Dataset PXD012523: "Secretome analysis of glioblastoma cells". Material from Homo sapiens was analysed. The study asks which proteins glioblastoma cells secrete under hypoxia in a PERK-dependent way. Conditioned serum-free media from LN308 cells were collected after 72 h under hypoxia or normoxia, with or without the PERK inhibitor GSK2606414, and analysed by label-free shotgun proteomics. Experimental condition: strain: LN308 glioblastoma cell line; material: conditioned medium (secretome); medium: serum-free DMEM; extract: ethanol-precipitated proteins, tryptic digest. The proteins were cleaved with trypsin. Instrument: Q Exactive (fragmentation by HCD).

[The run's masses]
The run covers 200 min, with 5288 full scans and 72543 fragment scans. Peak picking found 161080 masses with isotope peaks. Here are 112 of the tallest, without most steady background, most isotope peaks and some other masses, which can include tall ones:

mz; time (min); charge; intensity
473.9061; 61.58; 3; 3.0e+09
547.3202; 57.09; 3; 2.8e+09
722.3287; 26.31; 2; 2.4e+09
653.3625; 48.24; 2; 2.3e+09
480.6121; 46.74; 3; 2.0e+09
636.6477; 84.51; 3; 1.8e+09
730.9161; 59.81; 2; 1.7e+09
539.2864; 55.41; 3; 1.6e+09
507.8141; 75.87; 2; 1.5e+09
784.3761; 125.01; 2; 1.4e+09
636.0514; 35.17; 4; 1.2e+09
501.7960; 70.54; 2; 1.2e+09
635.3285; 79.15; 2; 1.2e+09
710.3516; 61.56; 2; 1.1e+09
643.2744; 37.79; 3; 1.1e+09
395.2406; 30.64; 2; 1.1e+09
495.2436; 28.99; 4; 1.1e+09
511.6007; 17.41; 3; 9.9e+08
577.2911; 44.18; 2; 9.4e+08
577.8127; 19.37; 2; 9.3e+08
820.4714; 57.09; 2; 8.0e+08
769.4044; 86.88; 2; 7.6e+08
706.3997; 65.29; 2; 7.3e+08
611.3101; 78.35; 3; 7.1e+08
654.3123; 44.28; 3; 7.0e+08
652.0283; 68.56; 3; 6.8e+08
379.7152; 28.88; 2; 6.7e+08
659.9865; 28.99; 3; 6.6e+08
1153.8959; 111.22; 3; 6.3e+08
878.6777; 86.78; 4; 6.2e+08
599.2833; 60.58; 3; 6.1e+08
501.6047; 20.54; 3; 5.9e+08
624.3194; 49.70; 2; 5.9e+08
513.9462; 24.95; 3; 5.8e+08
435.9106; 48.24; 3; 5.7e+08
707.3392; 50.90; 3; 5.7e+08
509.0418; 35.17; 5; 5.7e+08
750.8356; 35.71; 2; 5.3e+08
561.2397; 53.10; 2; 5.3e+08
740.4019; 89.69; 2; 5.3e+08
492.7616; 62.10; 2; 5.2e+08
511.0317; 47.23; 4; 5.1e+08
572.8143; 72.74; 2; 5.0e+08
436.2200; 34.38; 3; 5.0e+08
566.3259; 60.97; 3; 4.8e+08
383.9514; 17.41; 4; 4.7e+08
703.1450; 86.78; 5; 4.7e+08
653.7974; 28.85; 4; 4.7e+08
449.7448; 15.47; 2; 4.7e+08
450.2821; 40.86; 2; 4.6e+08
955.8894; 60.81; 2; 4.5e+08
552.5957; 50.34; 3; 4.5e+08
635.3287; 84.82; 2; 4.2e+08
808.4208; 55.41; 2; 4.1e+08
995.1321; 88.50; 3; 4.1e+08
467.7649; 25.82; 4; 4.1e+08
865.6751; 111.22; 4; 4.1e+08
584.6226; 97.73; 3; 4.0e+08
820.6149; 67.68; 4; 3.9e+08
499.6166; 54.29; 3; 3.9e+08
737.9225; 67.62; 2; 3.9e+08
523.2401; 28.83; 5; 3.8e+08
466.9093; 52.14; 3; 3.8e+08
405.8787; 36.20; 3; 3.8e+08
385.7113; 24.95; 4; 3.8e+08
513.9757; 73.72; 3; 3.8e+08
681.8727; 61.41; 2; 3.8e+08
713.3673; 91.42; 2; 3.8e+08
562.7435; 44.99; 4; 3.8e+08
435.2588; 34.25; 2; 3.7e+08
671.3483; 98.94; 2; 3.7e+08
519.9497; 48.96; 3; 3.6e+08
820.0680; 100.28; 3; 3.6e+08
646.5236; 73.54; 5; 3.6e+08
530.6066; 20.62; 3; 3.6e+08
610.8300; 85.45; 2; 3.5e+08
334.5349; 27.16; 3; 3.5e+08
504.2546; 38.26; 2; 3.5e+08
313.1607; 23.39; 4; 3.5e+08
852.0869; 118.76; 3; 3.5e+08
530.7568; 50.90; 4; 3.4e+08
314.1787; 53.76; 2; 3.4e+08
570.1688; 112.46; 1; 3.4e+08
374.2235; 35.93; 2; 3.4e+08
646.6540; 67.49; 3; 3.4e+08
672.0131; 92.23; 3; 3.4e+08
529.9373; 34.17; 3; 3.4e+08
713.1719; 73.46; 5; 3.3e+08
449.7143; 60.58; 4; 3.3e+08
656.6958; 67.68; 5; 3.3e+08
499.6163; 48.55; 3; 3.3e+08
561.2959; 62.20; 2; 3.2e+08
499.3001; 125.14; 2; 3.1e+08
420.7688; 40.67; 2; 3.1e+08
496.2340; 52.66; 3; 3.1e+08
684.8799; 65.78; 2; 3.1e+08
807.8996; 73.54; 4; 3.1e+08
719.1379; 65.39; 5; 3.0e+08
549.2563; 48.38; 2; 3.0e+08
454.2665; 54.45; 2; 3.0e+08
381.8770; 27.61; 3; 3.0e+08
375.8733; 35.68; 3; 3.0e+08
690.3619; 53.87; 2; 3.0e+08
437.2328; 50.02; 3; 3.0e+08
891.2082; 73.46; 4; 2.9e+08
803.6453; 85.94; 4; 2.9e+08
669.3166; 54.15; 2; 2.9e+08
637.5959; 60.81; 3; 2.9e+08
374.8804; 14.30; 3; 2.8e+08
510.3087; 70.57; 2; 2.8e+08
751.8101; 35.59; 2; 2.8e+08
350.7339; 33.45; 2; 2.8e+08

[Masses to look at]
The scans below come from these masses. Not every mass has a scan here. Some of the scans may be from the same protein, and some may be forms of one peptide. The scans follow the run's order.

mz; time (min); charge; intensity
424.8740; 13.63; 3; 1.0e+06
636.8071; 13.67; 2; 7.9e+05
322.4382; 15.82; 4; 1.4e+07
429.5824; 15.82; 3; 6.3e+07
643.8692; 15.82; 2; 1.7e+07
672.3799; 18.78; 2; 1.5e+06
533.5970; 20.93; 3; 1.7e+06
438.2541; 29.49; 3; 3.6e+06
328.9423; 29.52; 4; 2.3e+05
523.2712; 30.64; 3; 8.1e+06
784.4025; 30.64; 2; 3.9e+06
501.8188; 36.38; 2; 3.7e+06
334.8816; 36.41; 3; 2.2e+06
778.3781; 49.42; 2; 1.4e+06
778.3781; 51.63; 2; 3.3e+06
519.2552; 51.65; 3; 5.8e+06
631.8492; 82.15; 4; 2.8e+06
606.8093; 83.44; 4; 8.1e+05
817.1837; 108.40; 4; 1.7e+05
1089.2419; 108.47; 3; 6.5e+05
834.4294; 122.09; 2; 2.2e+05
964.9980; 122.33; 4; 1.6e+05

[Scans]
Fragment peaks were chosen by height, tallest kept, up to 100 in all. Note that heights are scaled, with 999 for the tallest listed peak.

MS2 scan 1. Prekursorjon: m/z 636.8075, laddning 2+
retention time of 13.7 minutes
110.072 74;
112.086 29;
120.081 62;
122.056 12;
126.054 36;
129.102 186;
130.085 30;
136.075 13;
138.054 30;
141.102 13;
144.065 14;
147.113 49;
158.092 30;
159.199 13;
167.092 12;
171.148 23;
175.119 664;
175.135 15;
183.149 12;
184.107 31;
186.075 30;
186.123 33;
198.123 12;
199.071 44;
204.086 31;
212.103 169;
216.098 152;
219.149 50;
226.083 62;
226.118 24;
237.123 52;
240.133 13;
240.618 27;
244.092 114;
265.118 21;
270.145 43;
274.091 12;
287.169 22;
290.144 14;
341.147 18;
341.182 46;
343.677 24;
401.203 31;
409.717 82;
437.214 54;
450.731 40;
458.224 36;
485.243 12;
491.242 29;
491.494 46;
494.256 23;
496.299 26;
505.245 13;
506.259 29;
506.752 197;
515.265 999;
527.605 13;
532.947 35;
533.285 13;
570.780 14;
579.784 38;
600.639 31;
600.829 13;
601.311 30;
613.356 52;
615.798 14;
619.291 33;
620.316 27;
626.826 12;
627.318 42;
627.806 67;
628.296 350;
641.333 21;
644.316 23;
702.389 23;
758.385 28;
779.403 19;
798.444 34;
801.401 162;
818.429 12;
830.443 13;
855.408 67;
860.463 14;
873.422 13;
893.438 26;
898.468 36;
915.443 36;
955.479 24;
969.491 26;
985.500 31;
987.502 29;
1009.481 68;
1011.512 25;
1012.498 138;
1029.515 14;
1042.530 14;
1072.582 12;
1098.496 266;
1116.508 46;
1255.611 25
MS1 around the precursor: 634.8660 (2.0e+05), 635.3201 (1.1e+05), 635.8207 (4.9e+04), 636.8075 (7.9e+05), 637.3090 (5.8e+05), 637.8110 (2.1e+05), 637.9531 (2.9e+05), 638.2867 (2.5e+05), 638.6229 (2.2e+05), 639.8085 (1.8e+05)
Suggested sequence: NEPNPQRFDR (0.99)
From: Beta-1,4-galactosyltransferase 1 (B4GALT1, P15291)
Annotation:
mz,ion
515.27,y8^2+
175.12,y1
628.30,precursor-17^2+
1098.50,b9
506.75,y8-17^2+
212.10,int PN
801.40,y6-17
216.10,a2
1012.50,y8-17
244.09,b2
409.72,y6^2+
627.81,precursor-18^2+
120.08,imm F
226.08,b2-18
437.21,y3
579.78,y9^2+
458.22,y7-17^2+
915.44,y7-17
184.11,int PN-28
401.20,y6-17^2+
158.09,y1-17
506.26,y8-18^2+
112.09,imm R-17
1011.51,y8-18
226.12,int PQ
644.32,int PQRFD
341.15,b3
570.78,y9-18^2+
1029.52,y8
290.14,y2
818.43,y6
198.12,int PQ-28

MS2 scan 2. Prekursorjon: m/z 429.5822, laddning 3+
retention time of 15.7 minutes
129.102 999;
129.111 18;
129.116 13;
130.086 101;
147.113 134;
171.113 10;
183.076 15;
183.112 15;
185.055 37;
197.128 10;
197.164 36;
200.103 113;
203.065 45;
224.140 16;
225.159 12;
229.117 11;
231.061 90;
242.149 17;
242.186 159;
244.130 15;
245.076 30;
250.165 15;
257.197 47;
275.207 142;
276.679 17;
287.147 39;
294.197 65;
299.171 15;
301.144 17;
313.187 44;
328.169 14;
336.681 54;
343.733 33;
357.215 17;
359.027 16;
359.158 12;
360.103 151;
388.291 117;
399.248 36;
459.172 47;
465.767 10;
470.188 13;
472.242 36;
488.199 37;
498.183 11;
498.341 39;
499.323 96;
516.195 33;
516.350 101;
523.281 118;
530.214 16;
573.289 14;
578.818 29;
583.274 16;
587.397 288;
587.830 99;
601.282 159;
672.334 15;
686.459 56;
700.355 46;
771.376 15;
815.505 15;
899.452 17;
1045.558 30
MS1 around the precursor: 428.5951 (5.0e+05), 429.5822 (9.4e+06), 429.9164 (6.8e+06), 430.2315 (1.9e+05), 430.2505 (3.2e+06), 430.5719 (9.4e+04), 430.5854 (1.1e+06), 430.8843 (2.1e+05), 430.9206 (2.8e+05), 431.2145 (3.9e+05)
Suggested sequence: LKDDEVAQLKK (0.99)
From: L-lactate dehydrogenase B chain (LDHB, P07195)
Annotation:
mz,ion
129.10,y1-18
587.40,y5
242.19,b2
601.28,b5
360.10,int DDE
275.21,y2
147.11,y1
523.28,y9^2+
388.29,y3
200.10,int AQ
130.09,y1-17
516.35,y4
499.32,y4-17
231.06,int DD
294.20,y5^2+
686.46,y6
257.20,y2-18
459.17,int DDEV
700.36,b6
203.07,int DD-28
313.19,int AQL
498.34,y4-18
488.20,int KDDE
472.24,b4
399.25,y7-18^2+
343.73,y6^2+
245.08,int DE
1045.56,y9
578.82,y10-17^2+
301.14,b5^2+
357.22,b3
899.45,b8
242.15,int QL
583.27,b5-18
771.38,b7
250.17,y4-17^2+
244.13,int KD
299.17,int VAQ
815.51,y7
573.29,a5
359.16,int KDD
225.16,b2-17
229.12,int EV
171.11,int VA
465.77,y8^2+

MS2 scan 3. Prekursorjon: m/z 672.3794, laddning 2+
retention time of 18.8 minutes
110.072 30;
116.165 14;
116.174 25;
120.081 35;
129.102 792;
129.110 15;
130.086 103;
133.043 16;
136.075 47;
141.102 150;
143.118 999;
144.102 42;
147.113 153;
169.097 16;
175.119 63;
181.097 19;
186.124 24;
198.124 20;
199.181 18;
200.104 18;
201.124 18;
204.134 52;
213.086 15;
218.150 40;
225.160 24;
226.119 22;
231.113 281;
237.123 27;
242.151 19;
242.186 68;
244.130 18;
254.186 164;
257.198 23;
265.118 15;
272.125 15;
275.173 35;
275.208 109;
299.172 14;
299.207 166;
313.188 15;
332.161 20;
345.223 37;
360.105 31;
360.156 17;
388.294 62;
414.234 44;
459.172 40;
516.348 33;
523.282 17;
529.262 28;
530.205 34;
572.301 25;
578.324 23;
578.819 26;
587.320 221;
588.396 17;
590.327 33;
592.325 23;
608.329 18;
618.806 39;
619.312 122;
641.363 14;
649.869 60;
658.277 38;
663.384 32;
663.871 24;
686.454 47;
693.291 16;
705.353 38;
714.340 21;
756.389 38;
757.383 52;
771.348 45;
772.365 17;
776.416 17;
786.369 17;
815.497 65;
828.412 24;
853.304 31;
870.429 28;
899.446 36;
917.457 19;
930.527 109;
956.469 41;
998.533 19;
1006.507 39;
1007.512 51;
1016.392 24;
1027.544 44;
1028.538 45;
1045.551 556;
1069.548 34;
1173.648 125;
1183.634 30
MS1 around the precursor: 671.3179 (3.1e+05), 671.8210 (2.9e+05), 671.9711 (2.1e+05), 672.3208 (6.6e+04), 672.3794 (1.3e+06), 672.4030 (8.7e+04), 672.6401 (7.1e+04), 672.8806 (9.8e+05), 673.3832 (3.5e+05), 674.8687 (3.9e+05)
Suggested sequence: (+57.02)-LKDDEVAQLKK (0.50)
From: L-lactate dehydrogenase B chain (LDHB, P07195), if the peptide is right
Annotation:
mz,ion
143.12,a1
129.10,y1-18
1045.55,y9
587.32,y10^2+
299.21,b2
147.11,y1
1173.65,y10
930.53,y8
275.21,y2
130.09,y1-17
242.19,int LK
815.50,y7
388.29,y3
757.38,b6
686.45,y6
1028.54,y9-17
414.23,b3
1027.54,y9-18
956.47,b8
459.17,int DDEV
1069.55,b9
516.35,y4
590.33,b10-18^2+
663.38,precursor-18^2+
360.11,int DDE
529.26,b4
578.82,y10-17^2+
663.87,precursor-17^2+
828.41,b7
257.20,y2-18
578.32,y10-18^2+
242.15,int QL
244.13,int KD
200.10,int AQ
523.28,y9^2+
313.19,int AQL
299.17,int VAQ

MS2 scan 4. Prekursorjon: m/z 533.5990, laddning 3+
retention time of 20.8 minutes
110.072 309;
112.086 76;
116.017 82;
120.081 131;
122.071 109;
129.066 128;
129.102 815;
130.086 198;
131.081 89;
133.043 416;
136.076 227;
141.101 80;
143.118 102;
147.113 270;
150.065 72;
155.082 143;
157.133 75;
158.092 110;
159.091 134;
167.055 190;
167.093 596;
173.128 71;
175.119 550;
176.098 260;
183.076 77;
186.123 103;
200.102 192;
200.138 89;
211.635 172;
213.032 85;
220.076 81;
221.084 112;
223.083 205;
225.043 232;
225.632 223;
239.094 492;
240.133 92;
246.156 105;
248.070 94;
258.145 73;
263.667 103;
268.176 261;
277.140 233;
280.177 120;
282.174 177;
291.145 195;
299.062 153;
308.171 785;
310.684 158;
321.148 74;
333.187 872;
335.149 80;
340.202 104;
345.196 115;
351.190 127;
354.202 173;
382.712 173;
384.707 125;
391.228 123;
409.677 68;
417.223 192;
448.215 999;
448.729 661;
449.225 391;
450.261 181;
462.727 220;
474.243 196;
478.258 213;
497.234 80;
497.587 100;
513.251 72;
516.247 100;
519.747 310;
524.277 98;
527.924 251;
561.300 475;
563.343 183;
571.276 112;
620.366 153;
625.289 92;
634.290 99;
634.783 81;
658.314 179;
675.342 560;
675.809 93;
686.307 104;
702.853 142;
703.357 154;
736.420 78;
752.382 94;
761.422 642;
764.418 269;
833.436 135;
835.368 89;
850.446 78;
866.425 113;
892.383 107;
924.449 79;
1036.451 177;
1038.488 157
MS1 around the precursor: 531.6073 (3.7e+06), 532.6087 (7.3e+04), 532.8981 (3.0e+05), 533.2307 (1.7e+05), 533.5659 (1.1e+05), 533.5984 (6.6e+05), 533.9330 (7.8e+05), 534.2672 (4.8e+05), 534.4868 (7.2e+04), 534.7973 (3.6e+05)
Suggested sequence: (+57.02)-HRVIGSGC(+57.02)NLDSAR (0.65) / H(+57.02)RVIGSGC(+57.02)NLDSAR (0.25)
From: L-lactate dehydrogenase B chain (LDHB, P07195)
Annotation, taking the likeliest candidate:
mz,ion
448.22,y4
333.19,y3
167.09,a1
675.34,y6
175.12,y1
561.30,y5
133.04,imm C(cam)
519.75,b9^2+
110.07,imm H
764.42,b7
176.10,b2^2+
527.92,precursor-17^3+
225.63,b3^2+
462.73,b8^2+
563.34,b4
450.26,b3
658.31,y6-17
282.17,b4^2+
1036.45,y10
354.20,b6^2+
382.71,b7^2+
310.68,b5^2+
1038.49,b9
703.36,y13^2+ M+1
620.37,b5
702.85,y13^2+
351.19,b2
345.20,b6-18^2+
158.09,y1-17
892.38,y8
246.16,y2
625.29,b11-17^2+
240.13,int IGS-18
835.37,y7
924.45,b8
736.42,a7
112.09,imm R-17
258.15,int IGS
409.68,y7-17^2+

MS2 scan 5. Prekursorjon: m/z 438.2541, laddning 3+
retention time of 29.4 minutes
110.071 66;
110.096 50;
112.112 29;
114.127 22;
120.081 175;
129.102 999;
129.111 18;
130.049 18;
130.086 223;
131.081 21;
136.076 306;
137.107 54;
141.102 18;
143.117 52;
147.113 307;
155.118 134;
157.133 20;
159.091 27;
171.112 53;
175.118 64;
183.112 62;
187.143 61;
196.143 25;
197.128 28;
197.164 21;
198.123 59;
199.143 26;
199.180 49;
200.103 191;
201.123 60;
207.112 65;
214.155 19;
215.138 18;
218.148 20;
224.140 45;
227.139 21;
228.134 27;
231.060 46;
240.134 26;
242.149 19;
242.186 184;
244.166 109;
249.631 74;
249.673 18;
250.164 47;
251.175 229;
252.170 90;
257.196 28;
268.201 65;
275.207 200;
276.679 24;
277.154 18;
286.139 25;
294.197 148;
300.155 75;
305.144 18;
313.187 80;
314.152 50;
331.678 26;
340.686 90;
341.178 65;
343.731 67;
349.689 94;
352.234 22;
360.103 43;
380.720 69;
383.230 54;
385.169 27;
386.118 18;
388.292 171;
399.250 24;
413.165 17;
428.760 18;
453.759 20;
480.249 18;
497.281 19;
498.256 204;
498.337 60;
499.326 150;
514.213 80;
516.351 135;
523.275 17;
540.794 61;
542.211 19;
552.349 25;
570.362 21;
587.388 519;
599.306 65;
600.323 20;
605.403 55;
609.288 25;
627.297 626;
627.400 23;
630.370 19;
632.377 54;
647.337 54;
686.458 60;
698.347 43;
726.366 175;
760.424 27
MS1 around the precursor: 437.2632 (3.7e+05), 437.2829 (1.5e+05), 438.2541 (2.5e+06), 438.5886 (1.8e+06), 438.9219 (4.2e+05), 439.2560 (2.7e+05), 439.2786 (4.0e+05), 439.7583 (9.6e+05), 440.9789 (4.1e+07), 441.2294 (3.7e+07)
Compared with scan 2, this peptide measures about 26.02 Da heavier. The peaks in common include scan 2's y2, y3, y4, y5, y5^2+, y6, y6^2+ and y9^2+. Moved by the same mass, divided by the ion's charge: that scan's b2 to 268.20, b3 to 383.23, b4 to 498.26, b5 to 627.30, b5^2+ to 314.15.
Suggested sequence: (+26.02)-LKDDEVAQLKK (0.90)
From: L-lactate dehydrogenase B chain (LDHB, P07195)
Annotation:
mz,ion
129.10,y1-18
627.30,b5
587.39,y5
147.11,y1
251.18,b2-17
130.09,y1-17
498.26,b4
275.21,y2
200.10,int AQ
242.19,int LK
726.37,b6
388.29,y3
499.33,y4-17
294.20,y5^2+
516.35,y4
313.19,int AQL
300.16,int EVA
249.63,b4^2+
343.73,y6^2+
268.20,b2
599.31,a5
183.11,b3-18^2+
686.46,y6
498.34,y4-18
383.23,b3
171.11,int VA
143.12,int VA-28
314.15,b5^2+
250.16,y4-17^2+
231.06,int DD
360.10,int DDE
112.11,a1
257.20,y2-18
609.29,b5-18
399.25,y7-18^2+
570.36,y5-17
214.16,int QL-28
242.15,int QL
480.25,b4-18
305.14,b5-18^2+
523.28,y9^2+

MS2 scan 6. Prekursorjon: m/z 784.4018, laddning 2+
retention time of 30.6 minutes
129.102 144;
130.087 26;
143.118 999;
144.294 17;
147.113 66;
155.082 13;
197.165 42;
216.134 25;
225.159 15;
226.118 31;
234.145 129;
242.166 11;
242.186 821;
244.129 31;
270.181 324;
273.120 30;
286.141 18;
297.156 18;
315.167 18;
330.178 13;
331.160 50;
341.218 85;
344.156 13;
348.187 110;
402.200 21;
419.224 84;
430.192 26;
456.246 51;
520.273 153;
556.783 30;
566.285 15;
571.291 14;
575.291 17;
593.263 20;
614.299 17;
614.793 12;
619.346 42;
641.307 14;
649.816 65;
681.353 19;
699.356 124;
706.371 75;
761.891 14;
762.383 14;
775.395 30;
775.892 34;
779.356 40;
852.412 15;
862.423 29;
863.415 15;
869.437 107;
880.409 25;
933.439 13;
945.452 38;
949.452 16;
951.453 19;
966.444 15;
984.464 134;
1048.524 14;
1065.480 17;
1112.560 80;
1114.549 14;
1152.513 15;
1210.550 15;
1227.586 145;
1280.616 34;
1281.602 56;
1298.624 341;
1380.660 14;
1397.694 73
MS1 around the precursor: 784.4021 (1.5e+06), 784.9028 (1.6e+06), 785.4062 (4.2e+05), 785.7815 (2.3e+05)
Suggested sequence: (+57.02)-IVADKDYSVTANSK (0.85)
From: L-lactate dehydrogenase B chain (LDHB, P07195)
Annotation:
mz,ion
143.12,a1
242.19,a2
1298.62,y12
270.18,b2
520.27,y5
1227.59,y11
129.10,y1-18
984.46,y9
234.15,y2
348.19,y3
869.44,y8
341.22,b3
419.22,y4
1112.56,y10
706.37,y7
1397.69,y13
147.11,y1
649.82,y12^2+
1281.60,y12-17
456.25,b4
331.16,y3-17
619.35,y6
775.89,precursor-17^2+
1280.62,y12-18
244.13,int DK
556.78,y10^2+
775.40,precursor-18^2+
273.12,int ANS
862.42,b7
130.09,y1-17
430.19,int ADKD
216.13,y2-18
402.20,y4-17
681.35,b6-18
315.17,int ADK
286.14,int VAD
575.29,b10^2+
614.30,y11^2+
852.41,y8-17
1210.55,y11-17
966.44,y9-18
566.29,b10-18^2+
641.31,y12-17^2+
1380.66,y13-17
1048.52,b9
330.18,y3-18

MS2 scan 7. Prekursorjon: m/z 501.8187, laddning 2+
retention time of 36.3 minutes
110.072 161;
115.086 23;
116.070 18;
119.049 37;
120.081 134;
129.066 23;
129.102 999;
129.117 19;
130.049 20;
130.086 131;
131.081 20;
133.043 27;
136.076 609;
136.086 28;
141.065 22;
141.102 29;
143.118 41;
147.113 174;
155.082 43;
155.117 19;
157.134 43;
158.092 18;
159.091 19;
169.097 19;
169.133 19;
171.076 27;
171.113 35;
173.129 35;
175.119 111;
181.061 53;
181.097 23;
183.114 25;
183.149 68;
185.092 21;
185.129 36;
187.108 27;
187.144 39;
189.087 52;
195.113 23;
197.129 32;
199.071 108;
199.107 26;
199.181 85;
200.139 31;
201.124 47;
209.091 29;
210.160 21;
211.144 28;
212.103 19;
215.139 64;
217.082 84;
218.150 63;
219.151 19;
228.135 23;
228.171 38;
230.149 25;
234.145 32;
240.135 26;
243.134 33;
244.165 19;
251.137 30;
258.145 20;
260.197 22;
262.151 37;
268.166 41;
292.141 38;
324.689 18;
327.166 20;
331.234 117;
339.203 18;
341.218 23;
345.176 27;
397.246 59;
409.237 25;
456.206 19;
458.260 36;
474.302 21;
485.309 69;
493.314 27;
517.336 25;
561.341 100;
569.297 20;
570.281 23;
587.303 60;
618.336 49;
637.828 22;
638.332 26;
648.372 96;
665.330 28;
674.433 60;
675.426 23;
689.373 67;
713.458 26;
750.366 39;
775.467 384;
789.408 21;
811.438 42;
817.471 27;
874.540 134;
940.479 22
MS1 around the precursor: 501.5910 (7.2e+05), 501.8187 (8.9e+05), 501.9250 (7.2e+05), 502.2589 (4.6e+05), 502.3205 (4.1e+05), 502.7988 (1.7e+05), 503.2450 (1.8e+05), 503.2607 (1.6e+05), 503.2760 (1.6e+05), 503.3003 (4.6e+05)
Suggested sequence: KVTLSVLSR (0.99)
From: Pirin (PIR, O00625)
Annotation:
mz,ion
775.47,y7
874.54,y8
175.12,y1
561.34,y5
228.17,b2
262.15,y2
211.14,b2-17
210.16,b2-18
474.30,y4
158.09,y1-17

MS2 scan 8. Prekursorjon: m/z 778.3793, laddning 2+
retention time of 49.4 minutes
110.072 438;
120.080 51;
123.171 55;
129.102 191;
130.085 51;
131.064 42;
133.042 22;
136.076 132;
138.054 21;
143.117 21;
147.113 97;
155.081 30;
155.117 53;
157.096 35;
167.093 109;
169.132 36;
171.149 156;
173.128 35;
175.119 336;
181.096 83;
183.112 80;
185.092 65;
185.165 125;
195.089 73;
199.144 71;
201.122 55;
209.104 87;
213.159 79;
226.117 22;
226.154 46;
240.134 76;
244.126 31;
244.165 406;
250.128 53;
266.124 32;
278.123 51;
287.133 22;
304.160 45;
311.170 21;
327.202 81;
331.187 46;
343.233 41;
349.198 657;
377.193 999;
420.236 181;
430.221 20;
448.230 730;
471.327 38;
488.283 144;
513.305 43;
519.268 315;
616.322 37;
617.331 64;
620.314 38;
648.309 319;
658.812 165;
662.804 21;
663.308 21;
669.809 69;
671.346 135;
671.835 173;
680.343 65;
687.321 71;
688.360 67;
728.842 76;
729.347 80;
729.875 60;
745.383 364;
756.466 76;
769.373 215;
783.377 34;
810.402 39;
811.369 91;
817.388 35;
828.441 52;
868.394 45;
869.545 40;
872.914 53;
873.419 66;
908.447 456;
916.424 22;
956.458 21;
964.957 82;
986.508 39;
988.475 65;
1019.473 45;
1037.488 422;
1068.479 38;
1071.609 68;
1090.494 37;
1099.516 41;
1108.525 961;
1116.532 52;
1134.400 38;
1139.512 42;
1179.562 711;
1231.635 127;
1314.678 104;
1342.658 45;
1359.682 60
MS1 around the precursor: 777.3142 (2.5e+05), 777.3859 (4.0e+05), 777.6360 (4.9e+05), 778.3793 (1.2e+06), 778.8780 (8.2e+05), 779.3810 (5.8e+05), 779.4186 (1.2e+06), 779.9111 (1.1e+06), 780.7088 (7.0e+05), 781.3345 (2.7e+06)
Suggested sequence: (+26.02)-VGGHAAEYGAEALER (0.50)
From: Hemoglobin subunit alpha (HBA, P01966, Bos taurus) (or a close relative), a common contaminant, if the peptide is right
Annotation:
mz,ion
377.19,b4
1108.53,y10
448.23,b5
1179.56,y11
349.20,a4
908.45,y8
110.07,imm H
1037.49,y9
745.38,y7
175.12,y1
648.31,b7
519.27,b6
769.37,precursor-18^2+
420.24,a5
658.81,y12^2+
488.28,y4
136.08,imm Y
167.09,int GH-28
811.37,b8
209.10,int HA
183.11,b2
240.13,b3
195.09,int GH
687.32,y13^2+
688.36,y6
155.12,a2
1019.47,y9-18
868.39,b9
304.16,y2
1139.51,b12
620.31,a7
1068.48,b11
783.38,a8
266.12,int GHA
287.13,y2-17
430.22,b5-18

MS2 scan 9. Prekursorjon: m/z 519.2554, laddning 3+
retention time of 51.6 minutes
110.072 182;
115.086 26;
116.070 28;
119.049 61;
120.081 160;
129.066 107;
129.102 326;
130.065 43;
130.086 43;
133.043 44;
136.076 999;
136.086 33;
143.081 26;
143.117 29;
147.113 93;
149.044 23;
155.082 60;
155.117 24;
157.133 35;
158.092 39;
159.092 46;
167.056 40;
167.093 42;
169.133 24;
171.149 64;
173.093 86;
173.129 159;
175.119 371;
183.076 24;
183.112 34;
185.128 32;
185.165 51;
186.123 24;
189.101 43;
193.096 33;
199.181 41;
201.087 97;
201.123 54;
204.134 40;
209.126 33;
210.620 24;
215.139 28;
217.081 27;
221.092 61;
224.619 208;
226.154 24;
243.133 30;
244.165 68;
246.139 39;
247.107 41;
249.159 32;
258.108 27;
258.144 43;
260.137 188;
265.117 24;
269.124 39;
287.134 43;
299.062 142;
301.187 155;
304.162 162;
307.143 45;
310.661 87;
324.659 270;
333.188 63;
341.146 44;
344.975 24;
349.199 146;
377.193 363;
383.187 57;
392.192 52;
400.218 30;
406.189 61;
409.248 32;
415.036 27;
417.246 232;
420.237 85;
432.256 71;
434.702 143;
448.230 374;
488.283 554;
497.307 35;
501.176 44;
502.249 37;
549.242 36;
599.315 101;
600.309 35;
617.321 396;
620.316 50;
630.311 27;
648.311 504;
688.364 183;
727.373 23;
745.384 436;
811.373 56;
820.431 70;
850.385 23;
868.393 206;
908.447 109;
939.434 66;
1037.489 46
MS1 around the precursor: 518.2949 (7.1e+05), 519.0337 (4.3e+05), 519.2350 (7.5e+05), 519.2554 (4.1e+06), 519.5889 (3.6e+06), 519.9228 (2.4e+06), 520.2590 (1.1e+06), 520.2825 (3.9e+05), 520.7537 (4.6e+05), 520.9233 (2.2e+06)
Suggested sequence: (+26.02)-VGGHAAEYGAEALER (0.85)
From: Hemoglobin subunit alpha (HBA, P01966, Bos taurus) (or a close relative), a common contaminant
Annotation:
mz,ion
136.08,imm Y
488.28,y4
648.31,b7
745.38,y7
617.32,y5
448.23,b5
175.12,y1
377.19,b4
324.66,b7^2+
417.25,y3
224.62,b5^2+
868.39,b9
260.14,b6^2+
688.36,y6
110.07,imm H
304.16,y2
349.20,a4
434.70,b9^2+
908.45,y8
129.07,int GA
599.32,y5-18
201.09,int AE
173.09,int AE-28
420.24,a5
939.43,b10
406.19,b8^2+
221.09,int YG
811.37,b8
620.32,a7
1037.49,y9
189.10,b4^2+
287.13,y2-17
158.09,y1-17
157.13,int AL-28
183.11,b2
209.13,y3^2+
193.10,int YG-28
185.13,int AL
243.13,int LE
400.22,y3-17
215.14,int LE-28
258.11,int GAE
115.09,int AA-28
143.08,int AA
183.08,int AE-18
155.12,a2
850.39,b9-18
727.37,y7-18

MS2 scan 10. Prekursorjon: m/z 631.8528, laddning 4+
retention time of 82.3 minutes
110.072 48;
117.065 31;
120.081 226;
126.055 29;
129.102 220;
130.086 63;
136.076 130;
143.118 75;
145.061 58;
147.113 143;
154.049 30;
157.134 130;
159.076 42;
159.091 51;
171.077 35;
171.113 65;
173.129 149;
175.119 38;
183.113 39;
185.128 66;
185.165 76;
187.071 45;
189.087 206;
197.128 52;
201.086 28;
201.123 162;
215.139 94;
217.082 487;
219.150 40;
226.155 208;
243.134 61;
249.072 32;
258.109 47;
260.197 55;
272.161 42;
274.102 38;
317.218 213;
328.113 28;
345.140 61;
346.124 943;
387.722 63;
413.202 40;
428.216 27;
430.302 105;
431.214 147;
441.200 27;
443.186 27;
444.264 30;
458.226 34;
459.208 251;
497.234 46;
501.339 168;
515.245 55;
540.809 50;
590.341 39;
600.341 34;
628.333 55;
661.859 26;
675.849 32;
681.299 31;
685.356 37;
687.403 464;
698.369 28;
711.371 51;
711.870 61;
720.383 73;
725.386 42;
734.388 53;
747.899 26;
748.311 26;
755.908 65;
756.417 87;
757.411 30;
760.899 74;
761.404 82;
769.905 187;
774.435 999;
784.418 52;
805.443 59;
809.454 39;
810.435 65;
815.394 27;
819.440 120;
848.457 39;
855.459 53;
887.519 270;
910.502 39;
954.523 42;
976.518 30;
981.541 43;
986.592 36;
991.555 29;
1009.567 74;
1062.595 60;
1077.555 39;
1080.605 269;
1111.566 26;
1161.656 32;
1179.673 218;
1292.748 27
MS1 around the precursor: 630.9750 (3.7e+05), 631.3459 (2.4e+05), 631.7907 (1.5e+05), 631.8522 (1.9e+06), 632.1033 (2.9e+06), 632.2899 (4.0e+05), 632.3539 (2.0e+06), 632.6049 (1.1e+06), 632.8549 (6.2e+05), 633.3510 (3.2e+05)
Suggested sequence: SEEIPKPSKDGVTVAVISGEALGIK (0.99)
From: Pirin (PIR, O00625)
Annotation:
mz,ion
774.44,y8
346.12,b3
217.08,b2
687.40,y7
887.52,y9
459.21,b4
129.10,y1-18
317.22,y3
226.16,int PK
189.09,a2
769.91,b15^2+
501.34,y5
201.12,int VT
173.13,int VT-28
431.21,a4
147.11,y1
157.13,int AL-28
819.44,b16^2+
430.30,y4
215.14,int EI-28
756.42,y8-18
761.40,b15-18^2+ M+1
143.12,int VA-28
760.90,b15-18^2+
185.13,int AL
810.44,b16-18^2+
171.11,int VA
387.72,y8^2+
130.09,y1-17
243.13,int EI
345.14,int SGEA
145.06,int SG
260.20,y2
734.39,b14^2+
258.11,int GEA
187.07,int GE
272.16,int TVA
725.39,b14-18^2+
159.08,int GE-28
183.11,int VT-18
274.10,int SGE
986.59,y10
675.85,b13-18^2+
117.07,int SG-28
444.26,y9^2+
757.41,y8-17
201.09,int EA
328.11,b3-18
441.20,b4-18
428.22,int PSKD
1111.57,b10

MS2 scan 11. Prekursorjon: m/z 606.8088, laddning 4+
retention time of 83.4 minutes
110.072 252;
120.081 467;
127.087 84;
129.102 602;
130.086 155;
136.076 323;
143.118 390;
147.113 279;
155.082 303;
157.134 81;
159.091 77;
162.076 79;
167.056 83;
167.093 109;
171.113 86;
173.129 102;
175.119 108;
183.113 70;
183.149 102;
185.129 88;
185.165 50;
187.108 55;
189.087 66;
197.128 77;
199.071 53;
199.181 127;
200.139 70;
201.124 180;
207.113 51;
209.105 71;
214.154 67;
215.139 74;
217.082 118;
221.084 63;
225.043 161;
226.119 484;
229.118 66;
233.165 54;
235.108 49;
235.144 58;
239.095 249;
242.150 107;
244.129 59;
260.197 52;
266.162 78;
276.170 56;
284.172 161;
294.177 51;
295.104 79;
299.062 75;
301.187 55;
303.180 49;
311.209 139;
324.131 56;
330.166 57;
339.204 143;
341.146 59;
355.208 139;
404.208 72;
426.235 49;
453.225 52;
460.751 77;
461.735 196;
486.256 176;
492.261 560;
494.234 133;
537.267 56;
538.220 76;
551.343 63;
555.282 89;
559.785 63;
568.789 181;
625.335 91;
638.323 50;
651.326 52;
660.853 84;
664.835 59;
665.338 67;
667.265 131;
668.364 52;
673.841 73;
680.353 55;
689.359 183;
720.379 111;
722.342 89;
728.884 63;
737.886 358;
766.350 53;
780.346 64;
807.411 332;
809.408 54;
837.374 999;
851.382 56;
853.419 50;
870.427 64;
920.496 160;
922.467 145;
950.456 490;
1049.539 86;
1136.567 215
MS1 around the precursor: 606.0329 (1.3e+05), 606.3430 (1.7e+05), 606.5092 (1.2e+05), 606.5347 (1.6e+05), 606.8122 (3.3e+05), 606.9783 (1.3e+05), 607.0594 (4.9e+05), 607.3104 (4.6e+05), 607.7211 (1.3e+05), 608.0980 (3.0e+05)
Suggested sequence: AVEH(+57.02)LDDLPGALSELSDLHAHK (0.55) / (+57.02)-AVEHLDDLPGALSELSDLHAHK (0.10) / AVE(+57.02)HLDDLPGALSELSDLHAHK (0.05)
From: Hemoglobin subunit alpha (HBA, P01966, Bos taurus) (or a close relative), a common contaminant, if the peptide is right
Annotation, taking the likeliest candidate:
mz,ion
837.37,b7
129.10,y1-18
950.46,b8
226.12,int PGA
143.12,a2
737.89,y14^2+
807.41,y7
155.08,int PG
147.11,y1
110.07,imm H
1136.57,y10
689.36,y13^2+
568.79,y10^2+
201.12,int LS
284.17,y2
920.50,y8
130.09,y1-17
922.47,a8
339.20,int LPGA
355.21,y3
494.23,b4
217.08,int SE
720.38,y6
242.15,int GAL
173.13,int LS-28
625.34,y11^2+
722.34,b6
185.13,int AL
171.11,b2
1049.54,y9
127.09,int PG-28
660.85,y12^2+
157.13,int AL-28
266.16,y2-18
460.75,y8^2+
404.21,y7^2+
209.11,int HA
183.11,int LS-18
229.12,int VE
189.09,int SE-28
728.88,y14-18^2+
559.79,y10-18^2+
330.17,int LSE
324.13,int EH(+57.02)
680.35,y13-18^2+
809.41,b15^2+
199.07,int SE-18
426.24,int PGALS
303.18,y5^2+

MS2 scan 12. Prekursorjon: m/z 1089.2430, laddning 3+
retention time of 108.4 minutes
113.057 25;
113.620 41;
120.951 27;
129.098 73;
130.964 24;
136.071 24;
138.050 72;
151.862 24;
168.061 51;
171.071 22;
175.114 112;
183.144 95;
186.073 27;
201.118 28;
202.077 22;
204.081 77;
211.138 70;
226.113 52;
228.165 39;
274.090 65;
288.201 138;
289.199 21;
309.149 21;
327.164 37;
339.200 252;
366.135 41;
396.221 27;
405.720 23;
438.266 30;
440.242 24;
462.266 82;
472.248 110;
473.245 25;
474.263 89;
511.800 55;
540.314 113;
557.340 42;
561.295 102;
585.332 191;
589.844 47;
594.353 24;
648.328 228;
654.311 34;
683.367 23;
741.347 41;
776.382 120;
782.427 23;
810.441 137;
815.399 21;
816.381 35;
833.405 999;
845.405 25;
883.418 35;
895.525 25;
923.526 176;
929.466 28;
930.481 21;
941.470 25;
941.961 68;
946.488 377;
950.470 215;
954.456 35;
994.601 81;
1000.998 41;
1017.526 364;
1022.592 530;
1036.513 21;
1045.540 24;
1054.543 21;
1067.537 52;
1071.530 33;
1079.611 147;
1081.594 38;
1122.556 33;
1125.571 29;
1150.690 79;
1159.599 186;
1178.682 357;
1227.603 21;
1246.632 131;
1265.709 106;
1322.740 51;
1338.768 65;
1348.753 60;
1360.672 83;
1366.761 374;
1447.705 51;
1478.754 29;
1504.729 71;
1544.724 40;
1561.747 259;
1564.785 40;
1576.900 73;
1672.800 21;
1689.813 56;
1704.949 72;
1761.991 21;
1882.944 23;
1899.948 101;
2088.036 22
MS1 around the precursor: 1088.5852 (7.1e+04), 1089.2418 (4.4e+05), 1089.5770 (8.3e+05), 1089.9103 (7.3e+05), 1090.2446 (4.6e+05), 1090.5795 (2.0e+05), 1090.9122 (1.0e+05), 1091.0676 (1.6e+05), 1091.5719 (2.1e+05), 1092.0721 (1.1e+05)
Suggested sequence: DLSRLPQLVGVSTPLQGGSNSAAAIGQSSGELR (0.99)
From: Beta-1,4-galactosyltransferase 1 (B4GALT1, P15291)
Annotation:
mz,ion
833.41,y8
1022.59,b9
946.49,y9
1366.76,b13
1017.53,y10
1178.68,b11
1561.75,y17
339.20,int LPQ
648.33,y6
950.47,y20^2+
585.33,b5
1159.60,y12
923.53,b8
1079.61,b10
288.20,y2
810.44,b7
1246.63,y13
776.38,y7
540.31,b10^2+
472.25,b4
1265.71,b12
561.30,y5
1899.95,y20
474.26,y4
1360.67,y14
462.27,b8^2+
994.60,a9
1150.69,a11
1576.90,b15
1704.95,b16
1504.73,y16
941.96,y20-17^2+
1338.77,a13
1348.75,b13-18
1689.81,y18
511.80,b9^2+
1447.71,y15
589.84,b11^2+
557.34,a5
1001.00,y21^2+
1544.72,y17-17
816.38,y8-17
1071.53,y11-17
1122.56,y24^2+
438.27,int PQLV
929.47,y9-17
396.22,int PLQG
941.47,y20-18^2+
845.41,y18^2+
895.53,a8
594.35,int PQLVGV
1045.54,b21-17^2+
405.72,b7^2+
2088.04,y22
815.40,y8-18

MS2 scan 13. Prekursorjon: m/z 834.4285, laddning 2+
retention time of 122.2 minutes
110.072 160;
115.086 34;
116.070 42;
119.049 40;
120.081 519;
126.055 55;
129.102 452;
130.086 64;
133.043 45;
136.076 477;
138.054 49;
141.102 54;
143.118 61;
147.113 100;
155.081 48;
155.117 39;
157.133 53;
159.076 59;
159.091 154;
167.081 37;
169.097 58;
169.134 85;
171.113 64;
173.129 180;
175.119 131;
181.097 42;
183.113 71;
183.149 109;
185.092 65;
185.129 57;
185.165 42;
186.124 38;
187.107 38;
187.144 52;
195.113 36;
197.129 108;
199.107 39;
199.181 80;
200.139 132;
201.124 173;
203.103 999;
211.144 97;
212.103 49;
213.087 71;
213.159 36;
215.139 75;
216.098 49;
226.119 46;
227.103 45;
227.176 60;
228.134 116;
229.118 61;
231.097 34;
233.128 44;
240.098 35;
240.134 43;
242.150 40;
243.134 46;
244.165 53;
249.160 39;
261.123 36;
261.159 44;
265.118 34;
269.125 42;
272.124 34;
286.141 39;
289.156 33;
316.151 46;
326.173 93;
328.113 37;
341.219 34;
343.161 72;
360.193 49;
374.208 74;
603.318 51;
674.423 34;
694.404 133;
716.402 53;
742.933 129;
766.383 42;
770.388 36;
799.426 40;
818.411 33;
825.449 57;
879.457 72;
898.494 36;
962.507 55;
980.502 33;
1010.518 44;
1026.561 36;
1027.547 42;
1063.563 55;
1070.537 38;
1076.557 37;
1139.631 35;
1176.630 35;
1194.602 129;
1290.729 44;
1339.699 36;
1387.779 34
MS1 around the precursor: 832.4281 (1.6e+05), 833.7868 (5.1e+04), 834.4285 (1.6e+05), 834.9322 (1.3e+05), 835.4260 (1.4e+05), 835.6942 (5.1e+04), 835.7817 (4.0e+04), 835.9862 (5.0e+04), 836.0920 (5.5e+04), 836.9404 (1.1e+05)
Suggested sequence: YPLYTQITVDIGTPS (0.75)
From: Beta-1,4-galactosyltransferase 1 (B4GALT1, P15291), if the peptide is right
Annotation:
mz,ion
203.10,y2
136.08,imm Y
1194.60,b10
374.21,b3
343.16,y4-18
879.46,b7
185.09,y2-18
962.51,b8-18
716.40,int PLYTQI
316.15,int TVD
233.13,a2
766.38,b6
286.14,y3-18
261.12,b2
980.50,b8

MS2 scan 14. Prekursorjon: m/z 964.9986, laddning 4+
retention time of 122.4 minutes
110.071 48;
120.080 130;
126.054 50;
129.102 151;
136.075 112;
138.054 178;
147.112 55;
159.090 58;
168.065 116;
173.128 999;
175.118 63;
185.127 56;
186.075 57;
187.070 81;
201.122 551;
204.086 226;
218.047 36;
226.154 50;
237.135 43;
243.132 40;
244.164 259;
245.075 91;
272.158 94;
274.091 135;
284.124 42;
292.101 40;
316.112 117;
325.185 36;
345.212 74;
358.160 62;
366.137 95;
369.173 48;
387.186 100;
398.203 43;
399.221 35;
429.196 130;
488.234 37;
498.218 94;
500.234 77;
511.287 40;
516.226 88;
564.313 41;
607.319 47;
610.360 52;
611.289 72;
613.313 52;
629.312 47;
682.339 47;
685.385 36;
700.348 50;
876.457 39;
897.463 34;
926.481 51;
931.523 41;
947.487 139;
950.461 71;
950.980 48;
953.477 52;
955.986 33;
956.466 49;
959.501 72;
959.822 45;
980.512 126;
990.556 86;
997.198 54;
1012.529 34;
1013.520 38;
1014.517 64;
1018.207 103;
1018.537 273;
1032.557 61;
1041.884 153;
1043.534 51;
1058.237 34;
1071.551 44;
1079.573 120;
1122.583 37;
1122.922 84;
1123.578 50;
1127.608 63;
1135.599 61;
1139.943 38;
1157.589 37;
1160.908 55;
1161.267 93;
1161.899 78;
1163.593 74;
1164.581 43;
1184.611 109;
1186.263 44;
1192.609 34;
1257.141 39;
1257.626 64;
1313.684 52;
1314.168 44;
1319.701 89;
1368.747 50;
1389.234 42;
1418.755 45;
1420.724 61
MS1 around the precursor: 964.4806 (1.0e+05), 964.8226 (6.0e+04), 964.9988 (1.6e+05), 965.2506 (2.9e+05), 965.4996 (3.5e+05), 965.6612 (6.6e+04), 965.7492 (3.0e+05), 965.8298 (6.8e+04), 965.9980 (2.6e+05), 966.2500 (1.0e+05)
Suggested sequence: no peptide assigned

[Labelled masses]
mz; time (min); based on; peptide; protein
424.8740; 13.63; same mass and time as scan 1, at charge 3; NEPNPQRFDR; B4GALT1
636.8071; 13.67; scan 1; NEPNPQRFDR; B4GALT1
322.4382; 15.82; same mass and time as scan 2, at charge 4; LKDDEVAQLKK; LDHB
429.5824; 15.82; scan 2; LKDDEVAQLKK; LDHB
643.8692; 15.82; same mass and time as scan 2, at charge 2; LKDDEVAQLKK; LDHB
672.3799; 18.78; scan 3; (+57.02)-LKDDEVAQLKK (only a guess); LDHB, if the peptide is right
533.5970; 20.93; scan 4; (+57.02)-HRVIGSGC(+57.02)NLDSAR (site uncertain); LDHB
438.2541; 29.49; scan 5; (+26.02)-LKDDEVAQLKK; LDHB
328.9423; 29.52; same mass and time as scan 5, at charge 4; (+26.02)-LKDDEVAQLKK; LDHB
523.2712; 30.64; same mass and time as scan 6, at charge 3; (+57.02)-IVADKDYSVTANSK; LDHB
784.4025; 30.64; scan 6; (+57.02)-IVADKDYSVTANSK; LDHB
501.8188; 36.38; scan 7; KVTLSVLSR; PIR
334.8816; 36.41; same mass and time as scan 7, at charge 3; KVTLSVLSR; PIR
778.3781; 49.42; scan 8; (+26.02)-VGGHAAEYGAEALER (only a guess); HBA of Bos taurus (or a close relative), a contaminant, if the peptide is right
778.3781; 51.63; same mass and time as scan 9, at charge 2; (+26.02)-VGGHAAEYGAEALER; HBA of Bos taurus (or a close relative), a contaminant
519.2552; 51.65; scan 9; (+26.02)-VGGHAAEYGAEALER; HBA of Bos taurus (or a close relative), a contaminant
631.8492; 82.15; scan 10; SEEIPKPSKDGVTVAVISGEALGIK; PIR
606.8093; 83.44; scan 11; AVEH(+57.02)LDDLPGALSELSDLHAHK (uncertain); HBA of Bos taurus (or a close relative), a contaminant, if the peptide is right
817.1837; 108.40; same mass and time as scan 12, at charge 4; DLSRLPQLVGVSTPLQGGSNSAAAIGQSSGELR; B4GALT1
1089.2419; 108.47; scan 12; DLSRLPQLVGVSTPLQGGSNSAAAIGQSSGELR; B4GALT1
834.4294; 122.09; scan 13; YPLYTQITVDIGTPS (uncertain); B4GALT1, if the peptide is right
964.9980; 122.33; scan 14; unassigned; -

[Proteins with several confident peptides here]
- Scans 1 and 12: 2 peptides of Beta-1,4-galactosyltransferase 1 (B4GALT1, P15291). These scans cover residues 46-78 and 349-358 of its 398 residues. Scan 13 may belong here too.
- Scans 2, 4, 5 and 6: 3 peptides of L-lactate dehydrogenase B chain (LDHB, P07195). These scans cover residues 78-91, 157-170 and 309-319 of its 334 residues. Scan 3 may belong here too.
- Scans 7 and 10: 2 peptides of Pirin (PIR, O00625). These scans cover residues 6-14 and 136-160 of its 290 residues.